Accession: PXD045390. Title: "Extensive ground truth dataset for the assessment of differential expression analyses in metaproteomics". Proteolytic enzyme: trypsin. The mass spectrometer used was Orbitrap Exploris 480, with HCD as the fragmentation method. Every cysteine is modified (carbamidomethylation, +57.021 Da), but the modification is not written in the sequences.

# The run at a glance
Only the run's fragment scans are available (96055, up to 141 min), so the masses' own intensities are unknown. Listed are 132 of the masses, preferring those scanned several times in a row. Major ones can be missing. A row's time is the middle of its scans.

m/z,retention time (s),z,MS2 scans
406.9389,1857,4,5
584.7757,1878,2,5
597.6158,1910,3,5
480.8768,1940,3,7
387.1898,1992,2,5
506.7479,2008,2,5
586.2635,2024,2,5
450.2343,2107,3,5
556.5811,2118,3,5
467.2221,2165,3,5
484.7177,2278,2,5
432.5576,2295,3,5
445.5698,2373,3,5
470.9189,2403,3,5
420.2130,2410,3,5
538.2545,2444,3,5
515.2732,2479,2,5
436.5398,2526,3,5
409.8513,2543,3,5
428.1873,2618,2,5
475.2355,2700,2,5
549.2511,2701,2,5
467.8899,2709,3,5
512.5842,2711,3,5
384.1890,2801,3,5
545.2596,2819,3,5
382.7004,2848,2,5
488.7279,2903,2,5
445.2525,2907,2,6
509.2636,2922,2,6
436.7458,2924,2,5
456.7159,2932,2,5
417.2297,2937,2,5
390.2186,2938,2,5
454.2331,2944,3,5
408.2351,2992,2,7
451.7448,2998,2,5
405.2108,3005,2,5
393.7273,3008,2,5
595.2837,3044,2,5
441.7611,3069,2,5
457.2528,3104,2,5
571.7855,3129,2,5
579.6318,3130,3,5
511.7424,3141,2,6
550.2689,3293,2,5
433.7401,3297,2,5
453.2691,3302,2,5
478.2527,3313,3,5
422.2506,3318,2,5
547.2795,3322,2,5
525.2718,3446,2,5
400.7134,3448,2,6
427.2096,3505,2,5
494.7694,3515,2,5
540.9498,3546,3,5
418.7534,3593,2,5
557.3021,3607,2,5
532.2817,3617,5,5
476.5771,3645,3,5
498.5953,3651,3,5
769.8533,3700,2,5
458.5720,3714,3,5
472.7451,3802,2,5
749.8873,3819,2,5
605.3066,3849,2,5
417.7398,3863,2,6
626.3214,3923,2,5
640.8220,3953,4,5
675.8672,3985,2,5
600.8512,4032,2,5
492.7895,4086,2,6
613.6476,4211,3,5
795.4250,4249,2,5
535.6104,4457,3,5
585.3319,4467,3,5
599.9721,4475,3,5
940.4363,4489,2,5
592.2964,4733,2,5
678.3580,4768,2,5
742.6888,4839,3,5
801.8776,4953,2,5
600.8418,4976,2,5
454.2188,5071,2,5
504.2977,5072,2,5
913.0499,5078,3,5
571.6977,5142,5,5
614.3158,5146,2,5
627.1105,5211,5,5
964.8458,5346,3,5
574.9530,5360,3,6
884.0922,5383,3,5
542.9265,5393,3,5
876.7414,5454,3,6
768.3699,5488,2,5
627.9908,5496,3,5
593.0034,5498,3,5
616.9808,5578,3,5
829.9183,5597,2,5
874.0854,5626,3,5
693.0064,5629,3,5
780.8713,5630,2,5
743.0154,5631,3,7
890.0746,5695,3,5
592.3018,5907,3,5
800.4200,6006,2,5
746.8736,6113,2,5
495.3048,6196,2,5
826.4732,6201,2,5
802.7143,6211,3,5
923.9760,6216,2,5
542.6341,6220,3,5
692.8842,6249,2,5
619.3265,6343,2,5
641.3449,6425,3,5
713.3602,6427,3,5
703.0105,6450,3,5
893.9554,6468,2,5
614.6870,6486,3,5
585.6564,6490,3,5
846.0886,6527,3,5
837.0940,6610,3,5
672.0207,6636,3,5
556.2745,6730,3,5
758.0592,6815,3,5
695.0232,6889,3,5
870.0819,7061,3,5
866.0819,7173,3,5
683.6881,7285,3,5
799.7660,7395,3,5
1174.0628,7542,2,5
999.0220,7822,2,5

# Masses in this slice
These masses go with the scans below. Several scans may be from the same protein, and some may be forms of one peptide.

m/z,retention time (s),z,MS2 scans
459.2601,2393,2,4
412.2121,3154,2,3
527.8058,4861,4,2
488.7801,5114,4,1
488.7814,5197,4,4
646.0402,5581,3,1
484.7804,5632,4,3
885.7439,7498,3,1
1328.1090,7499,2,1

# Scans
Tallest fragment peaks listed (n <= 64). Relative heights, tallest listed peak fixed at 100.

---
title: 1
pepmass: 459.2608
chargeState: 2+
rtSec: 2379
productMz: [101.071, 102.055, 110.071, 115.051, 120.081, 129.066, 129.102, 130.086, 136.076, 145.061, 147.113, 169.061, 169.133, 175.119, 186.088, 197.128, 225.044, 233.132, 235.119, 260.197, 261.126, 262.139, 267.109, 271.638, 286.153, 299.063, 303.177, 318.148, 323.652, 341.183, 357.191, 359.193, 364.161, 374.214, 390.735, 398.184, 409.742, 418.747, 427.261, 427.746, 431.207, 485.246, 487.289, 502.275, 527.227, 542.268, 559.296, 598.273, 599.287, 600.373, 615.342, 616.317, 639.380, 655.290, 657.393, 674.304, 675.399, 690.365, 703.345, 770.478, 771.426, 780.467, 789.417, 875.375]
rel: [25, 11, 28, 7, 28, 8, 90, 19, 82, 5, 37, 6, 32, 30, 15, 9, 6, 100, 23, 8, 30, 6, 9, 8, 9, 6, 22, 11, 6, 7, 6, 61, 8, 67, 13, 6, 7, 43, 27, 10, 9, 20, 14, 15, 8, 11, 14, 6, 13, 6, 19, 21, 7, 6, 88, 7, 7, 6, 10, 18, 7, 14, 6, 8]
Likeliest peptide: M[+15.9949]LGLKPDK (99%)
Protein: Phenylalanine-4-hydroxylase (phhA, Q1MI56, Rhizobium johnstonii)
Explained peaks:
y1-H2O: 129.10
y1-NH3: 130.09
y1: 147.11
b2-CH4SO: 197.13
a2: 233.13
b2: 261.13
y2: 262.14
b3: 318.15
y3-H2O: 341.18
y3: 359.19
prec-CH4SO^2: 427.26
y4: 487.29
y5: 600.37
y6-H2O: 639.38
y6: 657.39
y7: 770.48
Likely interfering peptide: YPHEFSGGQAQR, charge 3, m/z 459.55; its peaks: y1 175.12, y2 303.18, y3 374.21, b3 398.18, y4 502.28, b4 527.23, y5 559.30, y6 616.32, y7 703.35, b8 875.38

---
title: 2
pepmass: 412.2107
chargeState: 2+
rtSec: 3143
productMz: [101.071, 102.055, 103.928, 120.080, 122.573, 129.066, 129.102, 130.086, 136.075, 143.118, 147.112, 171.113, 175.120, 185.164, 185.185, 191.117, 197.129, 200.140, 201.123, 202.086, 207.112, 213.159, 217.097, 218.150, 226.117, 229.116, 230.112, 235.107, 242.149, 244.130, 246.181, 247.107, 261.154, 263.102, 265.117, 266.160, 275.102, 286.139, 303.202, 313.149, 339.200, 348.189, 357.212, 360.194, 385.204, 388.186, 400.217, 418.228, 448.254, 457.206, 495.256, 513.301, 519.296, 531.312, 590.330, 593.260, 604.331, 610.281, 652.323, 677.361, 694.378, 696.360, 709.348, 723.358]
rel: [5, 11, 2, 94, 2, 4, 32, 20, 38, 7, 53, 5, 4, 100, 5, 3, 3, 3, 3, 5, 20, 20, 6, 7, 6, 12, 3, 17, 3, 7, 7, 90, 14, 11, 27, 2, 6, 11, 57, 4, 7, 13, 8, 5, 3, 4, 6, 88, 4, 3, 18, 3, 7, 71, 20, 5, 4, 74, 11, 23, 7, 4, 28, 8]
Likeliest peptide: EYLDGVK (90%)
Protein: Phenylalanine-4-hydroxylase (phhA, Q1MI56, Rhizobium johnstonii)
Explained peaks:
a1: 102.06
y1-H2O: 129.10
y1-NH3: 130.09
immonium Y: 136.08
y1: 147.11
y2: 246.18
a2: 265.12
y5^2: 266.16
b2-H2O: 275.10
int LDG: 286.14
y3: 303.20
b3-H2O: 388.19
y4-H2O: 400.22
y4: 418.23
y5-H2O: 513.30
y5: 531.31
y6: 694.38

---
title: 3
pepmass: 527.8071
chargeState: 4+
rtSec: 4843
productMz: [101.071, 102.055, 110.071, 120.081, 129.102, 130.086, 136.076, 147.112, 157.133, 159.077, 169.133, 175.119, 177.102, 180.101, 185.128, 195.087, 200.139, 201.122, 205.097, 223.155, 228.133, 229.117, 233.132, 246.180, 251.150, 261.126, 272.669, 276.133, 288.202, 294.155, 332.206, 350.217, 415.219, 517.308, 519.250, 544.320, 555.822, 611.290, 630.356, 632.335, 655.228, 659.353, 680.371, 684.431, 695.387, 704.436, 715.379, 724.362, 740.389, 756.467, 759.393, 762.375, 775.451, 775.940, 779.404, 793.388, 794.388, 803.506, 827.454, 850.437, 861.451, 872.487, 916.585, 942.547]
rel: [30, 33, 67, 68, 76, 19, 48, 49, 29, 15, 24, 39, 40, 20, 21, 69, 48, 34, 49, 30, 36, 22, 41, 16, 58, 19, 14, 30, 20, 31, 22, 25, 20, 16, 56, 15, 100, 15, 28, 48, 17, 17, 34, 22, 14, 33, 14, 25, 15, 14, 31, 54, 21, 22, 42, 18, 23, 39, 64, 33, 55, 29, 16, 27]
Likeliest peptide: M[+15.9949]LGLKPDKVPQLLDVNRR (75%)
Protein: Phenylalanine-4-hydroxylase (phhA, Q1MI56, Rhizobium johnstonii), if the peptide is right
Explained peaks:
immonium Q: 101.07
y1: 175.12
a2: 233.13
b2: 261.13
y4^2: 272.67
y9^2: 555.82
y5: 659.35
y13^2: 775.45
Likely interfering peptide: HLVPFTIVK, charge 2, m/z 527.32; its peaks: y1 147.11, y2 246.18, b2 251.15, b3 350.22, b6 695.39, y6 704.44, y7 803.51, y8 916.59

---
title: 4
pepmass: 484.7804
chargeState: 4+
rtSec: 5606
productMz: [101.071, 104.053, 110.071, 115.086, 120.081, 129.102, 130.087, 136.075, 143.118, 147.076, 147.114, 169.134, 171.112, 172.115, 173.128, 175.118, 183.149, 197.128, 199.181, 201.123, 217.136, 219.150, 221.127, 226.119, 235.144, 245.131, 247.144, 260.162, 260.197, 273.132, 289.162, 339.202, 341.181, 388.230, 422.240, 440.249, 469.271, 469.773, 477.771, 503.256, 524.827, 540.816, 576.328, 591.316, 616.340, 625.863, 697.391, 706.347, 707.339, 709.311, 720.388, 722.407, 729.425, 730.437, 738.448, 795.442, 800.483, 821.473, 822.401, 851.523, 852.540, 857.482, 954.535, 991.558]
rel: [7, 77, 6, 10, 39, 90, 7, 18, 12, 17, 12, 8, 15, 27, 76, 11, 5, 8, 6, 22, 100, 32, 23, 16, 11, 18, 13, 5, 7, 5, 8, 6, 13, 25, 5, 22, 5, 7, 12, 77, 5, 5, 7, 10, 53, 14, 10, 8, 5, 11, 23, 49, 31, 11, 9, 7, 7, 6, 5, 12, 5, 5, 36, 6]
Likeliest peptide: MLGLKPDKVPQLLDVNR (99%)
Protein: Phenylalanine-4-hydroxylase (phhA, Q1MI56, Rhizobium johnstonii)
Explained peaks:
immonium Q: 101.07
immonium M: 104.05
y1: 175.12
a2: 217.14
b2: 245.13
y2: 289.16
int PQL: 339.20
int KPD: 341.18
y3: 388.23
int PDKV: 440.25
y8^2: 477.77
y4: 503.26
y5: 616.34
y12^2: 697.39
y6: 729.43
y7: 857.48
y8: 954.54

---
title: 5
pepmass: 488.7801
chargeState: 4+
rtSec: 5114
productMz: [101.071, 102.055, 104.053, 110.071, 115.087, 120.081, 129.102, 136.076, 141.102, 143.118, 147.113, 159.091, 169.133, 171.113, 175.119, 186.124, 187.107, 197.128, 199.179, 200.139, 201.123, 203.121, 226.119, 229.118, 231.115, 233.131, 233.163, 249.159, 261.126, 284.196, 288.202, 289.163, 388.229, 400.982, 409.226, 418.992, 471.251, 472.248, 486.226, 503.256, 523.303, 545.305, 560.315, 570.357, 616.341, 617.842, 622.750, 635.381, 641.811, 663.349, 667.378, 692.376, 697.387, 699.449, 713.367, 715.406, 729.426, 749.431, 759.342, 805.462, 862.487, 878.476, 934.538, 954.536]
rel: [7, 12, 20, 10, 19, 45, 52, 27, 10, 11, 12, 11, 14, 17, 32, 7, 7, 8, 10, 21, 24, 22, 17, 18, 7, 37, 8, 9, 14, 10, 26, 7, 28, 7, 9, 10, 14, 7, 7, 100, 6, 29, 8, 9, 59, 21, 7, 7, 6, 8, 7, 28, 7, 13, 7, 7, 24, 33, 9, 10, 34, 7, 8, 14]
Compared with scan 4, this peptide measures about 16.00 Da heavier. Recurring here: that scan's y1, y2, y3, y4, y5, y6, y8 and y12^2. Moved by the same mass: that scan's b2 to 261.13.
Likeliest peptide: M[+15.9949]LGLKPDKVPQLLDVNR (99%)
Protein: Phenylalanine-4-hydroxylase (phhA, Q1MI56, Rhizobium johnstonii)
Explained peaks:
immonium Q: 101.07
immonium M: 104.05
y1: 175.12
b2-CH4SO: 197.13
a2: 233.13
b2: 261.13
int LGL: 284.20
y2: 289.16
y3: 388.23
y4-NH3: 486.23
y4: 503.26
y5: 616.34
y12^2: 697.39
y6: 729.43
y8: 954.54

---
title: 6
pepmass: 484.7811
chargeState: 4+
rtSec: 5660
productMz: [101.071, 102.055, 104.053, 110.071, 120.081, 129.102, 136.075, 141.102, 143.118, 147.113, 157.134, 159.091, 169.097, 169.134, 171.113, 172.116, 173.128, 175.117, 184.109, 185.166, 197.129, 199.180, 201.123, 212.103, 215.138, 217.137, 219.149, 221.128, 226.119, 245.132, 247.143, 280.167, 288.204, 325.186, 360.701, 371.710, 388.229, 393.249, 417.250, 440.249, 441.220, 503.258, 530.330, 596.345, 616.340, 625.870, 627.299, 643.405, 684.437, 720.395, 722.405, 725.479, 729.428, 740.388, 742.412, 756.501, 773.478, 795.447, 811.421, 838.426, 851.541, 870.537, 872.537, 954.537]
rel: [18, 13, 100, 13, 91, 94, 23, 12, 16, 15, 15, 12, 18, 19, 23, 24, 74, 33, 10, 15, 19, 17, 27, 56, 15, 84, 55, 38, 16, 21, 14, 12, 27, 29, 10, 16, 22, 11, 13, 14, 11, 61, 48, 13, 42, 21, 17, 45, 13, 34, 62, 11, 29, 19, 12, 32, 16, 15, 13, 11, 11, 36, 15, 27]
Same precursor as scan 4. Shared peaks include scan 4's b2, y1, y3, y4, y5, y6 and y8.
Likeliest peptide: MLGLKPDKVPQLLDVNR (90%)
Protein: Phenylalanine-4-hydroxylase (phhA, Q1MI56, Rhizobium johnstonii)
Explained peaks:
immonium Q: 101.07
immonium M: 104.05
y1: 175.12
a2: 217.14
b2: 245.13
y3: 388.23
int PDKV: 440.25
y4: 503.26
y5: 616.34
y6: 729.43
y8: 954.54
Likely interfering peptide: PNLLLELR, charge 2, m/z 484.30; its peaks: b2 212.10, y2 288.20, b3 325.19, y4 530.33, y6 756.50, y7 870.54

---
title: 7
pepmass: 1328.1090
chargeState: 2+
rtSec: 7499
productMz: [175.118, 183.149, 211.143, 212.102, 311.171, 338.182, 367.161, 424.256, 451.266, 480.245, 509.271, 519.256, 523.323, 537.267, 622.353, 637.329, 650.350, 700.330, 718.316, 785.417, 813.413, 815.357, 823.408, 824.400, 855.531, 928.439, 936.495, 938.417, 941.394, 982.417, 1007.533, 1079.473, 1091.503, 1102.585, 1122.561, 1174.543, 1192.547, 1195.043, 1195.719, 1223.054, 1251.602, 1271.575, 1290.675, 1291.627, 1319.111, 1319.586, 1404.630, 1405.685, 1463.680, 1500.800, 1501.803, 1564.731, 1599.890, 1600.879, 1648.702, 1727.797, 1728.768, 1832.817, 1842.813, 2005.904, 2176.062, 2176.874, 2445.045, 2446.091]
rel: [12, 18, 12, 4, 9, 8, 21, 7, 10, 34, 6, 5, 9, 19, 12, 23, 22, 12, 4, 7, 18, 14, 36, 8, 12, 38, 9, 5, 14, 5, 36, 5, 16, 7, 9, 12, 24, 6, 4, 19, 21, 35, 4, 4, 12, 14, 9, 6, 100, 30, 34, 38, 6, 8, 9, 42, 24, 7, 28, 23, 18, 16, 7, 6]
Likeliest peptide: LPGPDGLYDYTPDEDAIWGELYR (99%)
Protein: Phenylalanine-4-hydroxylase (phhA, Q1MI56, Rhizobium johnstonii)
Explained peaks:
y1: 175.12
a2: 183.15
b2: 211.14
y2: 338.18
int PGPD: 367.16
y3: 451.27
b5: 480.25
a6: 509.27
b6-H2O: 519.26
b6: 537.27
a7: 622.35
y5: 637.33
b7: 650.35
a8: 785.42
b8: 813.41
y6: 823.41
b9: 928.44
y7: 936.50
y8: 1007.53
b10: 1091.50
y9: 1122.56
b11-H2O: 1174.54
b11: 1192.55
y21^2: 1223.05
y10: 1251.60
y22^2: 1271.58
prec-H2O^2: 1319.11
b13: 1404.63
y12: 1463.68
y13: 1564.73
b15: 1648.70
y14: 1727.80
b17: 1832.82
y15: 1842.81

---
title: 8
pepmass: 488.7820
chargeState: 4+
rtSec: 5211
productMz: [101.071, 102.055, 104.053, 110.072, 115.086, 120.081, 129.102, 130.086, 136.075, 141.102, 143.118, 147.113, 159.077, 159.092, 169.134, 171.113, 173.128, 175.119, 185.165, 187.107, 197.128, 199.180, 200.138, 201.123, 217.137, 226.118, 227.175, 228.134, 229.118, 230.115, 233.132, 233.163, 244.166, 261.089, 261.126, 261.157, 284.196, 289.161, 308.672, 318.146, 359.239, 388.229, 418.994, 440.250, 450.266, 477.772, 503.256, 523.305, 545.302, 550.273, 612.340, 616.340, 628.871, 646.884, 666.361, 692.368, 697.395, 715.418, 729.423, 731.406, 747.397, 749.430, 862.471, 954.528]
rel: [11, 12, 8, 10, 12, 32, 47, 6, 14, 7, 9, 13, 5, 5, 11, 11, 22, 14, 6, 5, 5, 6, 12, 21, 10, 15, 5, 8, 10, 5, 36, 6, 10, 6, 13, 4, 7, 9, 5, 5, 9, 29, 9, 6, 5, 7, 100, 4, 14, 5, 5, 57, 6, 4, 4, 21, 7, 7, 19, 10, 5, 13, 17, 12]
Same precursor as scan 5, but 2 min later. Recurring here: scan 5's y1, y2, y3, y4, y5, y6, y8 and y12^2.
Likeliest peptide: M[+15.9949]LGLKPDKVPQLLDVNR (99%)
Protein: Phenylalanine-4-hydroxylase (phhA, Q1MI56, Rhizobium johnstonii)
Explained peaks:
immonium Q: 101.07
immonium M: 104.05
y1: 175.12
b2-CH4SO: 197.13
a2: 233.13
b2: 261.13
int LGL: 284.20
y2: 289.16
y5^2: 308.67
b3: 318.15
y3: 388.23
int PDKV: 440.25
y8^2: 477.77
y4: 503.26
b11^2: 612.34
y5: 616.34
y12^2: 697.40
y6: 729.42
y8: 954.53

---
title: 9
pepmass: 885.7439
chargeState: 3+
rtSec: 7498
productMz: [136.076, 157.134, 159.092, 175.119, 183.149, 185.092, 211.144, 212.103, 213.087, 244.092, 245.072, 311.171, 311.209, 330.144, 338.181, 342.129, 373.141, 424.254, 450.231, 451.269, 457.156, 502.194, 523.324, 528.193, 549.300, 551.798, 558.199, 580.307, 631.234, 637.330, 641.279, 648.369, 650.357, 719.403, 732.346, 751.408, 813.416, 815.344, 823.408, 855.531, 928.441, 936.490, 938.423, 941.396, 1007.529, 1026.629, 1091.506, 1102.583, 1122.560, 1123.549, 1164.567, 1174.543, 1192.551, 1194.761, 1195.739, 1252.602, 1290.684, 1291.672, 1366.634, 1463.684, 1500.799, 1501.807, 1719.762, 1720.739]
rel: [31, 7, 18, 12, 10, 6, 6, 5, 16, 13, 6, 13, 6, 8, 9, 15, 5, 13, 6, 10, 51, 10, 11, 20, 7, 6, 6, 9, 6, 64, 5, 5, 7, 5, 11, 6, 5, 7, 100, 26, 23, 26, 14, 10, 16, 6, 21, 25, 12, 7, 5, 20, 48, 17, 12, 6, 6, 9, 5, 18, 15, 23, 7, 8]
The same neutral mass as scan 7, in a different charge state and at about the same time. Shared peaks include scan 7's y2, y3, y5, y6, y7, y8, y9 and y12.
Likeliest peptide: LPGPDGLYDYTPDEDAIWGELYR (99%)
Protein: Phenylalanine-4-hydroxylase (phhA, Q1MI56, Rhizobium johnstonii)
Explained peaks:
immonium Y: 136.08
immonium W: 159.09
y1: 175.12
a2: 183.15
int PD-CO: 185.09
b2: 211.14
int PD: 213.09
y2: 338.18
int PDE: 342.13
y3: 451.27
int PDED: 457.16
int PDEDA: 528.19
y4: 580.31
y5: 637.33
int PDEDAI: 641.28
b7: 650.36
y12^2: 732.35
b8: 813.42
y6: 823.41
b9: 928.44
y7: 936.49
y8: 1007.53
b10: 1091.51
y9: 1122.56
b11-H2O: 1174.54
b11: 1192.55
y11: 1366.63
y12: 1463.68
b16: 1719.76

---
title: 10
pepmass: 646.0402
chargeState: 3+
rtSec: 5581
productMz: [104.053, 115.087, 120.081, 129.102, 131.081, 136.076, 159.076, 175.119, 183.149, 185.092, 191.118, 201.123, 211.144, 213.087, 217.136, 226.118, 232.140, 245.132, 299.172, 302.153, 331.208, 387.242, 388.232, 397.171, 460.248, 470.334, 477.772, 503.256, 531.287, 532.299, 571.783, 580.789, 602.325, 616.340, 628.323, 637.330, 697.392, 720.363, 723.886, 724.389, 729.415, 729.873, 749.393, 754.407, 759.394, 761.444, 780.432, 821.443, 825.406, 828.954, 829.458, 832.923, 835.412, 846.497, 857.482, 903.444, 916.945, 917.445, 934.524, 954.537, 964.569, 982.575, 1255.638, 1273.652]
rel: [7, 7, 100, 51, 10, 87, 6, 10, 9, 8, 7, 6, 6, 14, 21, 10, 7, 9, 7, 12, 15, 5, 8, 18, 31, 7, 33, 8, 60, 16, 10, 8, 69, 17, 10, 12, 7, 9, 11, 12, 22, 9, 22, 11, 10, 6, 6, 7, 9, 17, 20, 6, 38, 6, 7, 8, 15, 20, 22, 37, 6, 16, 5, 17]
Same neutral mass as scan 6, at another charge. Recurring here: that scan's b2, y1, y3, y4, y5 and y8.
Likeliest peptide: MLGLKPDKVPQLLDVNR (99%)
Protein: Phenylalanine-4-hydroxylase (phhA, Q1MI56, Rhizobium johnstonii)
Explained peaks:
immonium M: 104.05
y1: 175.12
a2: 217.14
b2: 245.13
b3: 302.15
y3: 388.23
y8^2: 477.77
y4: 503.26
y5: 616.34
y12^2: 697.39
y13^2: 761.44
y15^2: 846.50
y7: 857.48
y8: 954.54
b9-H2O: 964.57
b9: 982.58
Likely interfering peptide: IADHSTSLPHTIPSPDYFAAEVGR, charge 4, m/z 646.07; its peaks: y2 232.14, y3 331.21, y4 460.25, y5 531.29, y6 602.33, y7 749.39, b8 825.41, b12 1273.65

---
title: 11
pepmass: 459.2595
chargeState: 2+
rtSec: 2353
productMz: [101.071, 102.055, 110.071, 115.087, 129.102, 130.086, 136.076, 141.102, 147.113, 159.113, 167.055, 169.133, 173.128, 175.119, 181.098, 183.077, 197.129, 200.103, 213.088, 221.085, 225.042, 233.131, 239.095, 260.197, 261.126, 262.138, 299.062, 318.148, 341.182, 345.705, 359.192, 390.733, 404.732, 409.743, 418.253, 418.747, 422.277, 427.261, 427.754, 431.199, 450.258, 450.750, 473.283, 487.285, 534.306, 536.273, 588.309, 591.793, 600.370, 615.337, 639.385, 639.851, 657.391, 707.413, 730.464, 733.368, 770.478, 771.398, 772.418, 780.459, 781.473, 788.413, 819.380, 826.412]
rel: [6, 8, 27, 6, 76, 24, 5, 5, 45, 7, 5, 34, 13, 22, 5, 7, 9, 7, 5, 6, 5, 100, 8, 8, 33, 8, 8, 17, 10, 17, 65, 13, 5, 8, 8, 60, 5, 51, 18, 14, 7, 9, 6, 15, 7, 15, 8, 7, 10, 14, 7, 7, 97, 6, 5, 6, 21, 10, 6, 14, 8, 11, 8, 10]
Same precursor as scan 1 and at about the same time. Shared peaks include scan 1's b3, y1, y2, y3, y4, y5, y6 and y7.
Likeliest peptide: M[+15.9949]LGLKPDK (99%)
Protein: Phenylalanine-4-hydroxylase (phhA, Q1MI56, Rhizobium johnstonii)
Explained peaks:
y1-H2O: 129.10
y1-NH3: 130.09
y1: 147.11
b2-CH4SO: 197.13
int PD: 213.09
a2: 233.13
b2: 261.13
y2: 262.14
b3: 318.15
y3-H2O: 341.18
y3: 359.19
prec-CH4SO^2: 427.26
prec-H2O^2: 450.26
prec-NH3^2: 450.75
y4: 487.29
y5: 600.37
y6-H2O: 639.39
y6: 657.39
y7: 770.48
b7: 771.40

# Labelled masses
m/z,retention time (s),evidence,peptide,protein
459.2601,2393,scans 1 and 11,M[+15.9949]LGLKPDK,phhA
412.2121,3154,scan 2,EYLDGVK,phhA
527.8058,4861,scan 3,M[+15.9949]LGLKPDKVPQLLDVNRR (uncertain),"phhA, if the peptide is right"
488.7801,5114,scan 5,M[+15.9949]LGLKPDKVPQLLDVNR,phhA
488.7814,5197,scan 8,M[+15.9949]LGLKPDKVPQLLDVNR,phhA
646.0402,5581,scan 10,MLGLKPDKVPQLLDVNR,phhA
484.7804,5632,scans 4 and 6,MLGLKPDKVPQLLDVNR,phhA
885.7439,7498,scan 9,LPGPDGLYDYTPDEDAIWGELYR,phhA
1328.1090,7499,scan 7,LPGPDGLYDYTPDEDAIWGELYR,phhA

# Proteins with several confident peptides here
- Scans 1, 2, 4, 5, 6, 7, 8, 9, 10 and 11: 4 peptides of Phenylalanine-4-hydroxylase (phhA, Q1MI56, Rhizobium johnstonii). These scans cover residues 11-33 and 46-69 of its 263 residues. Scan 3 may belong here too.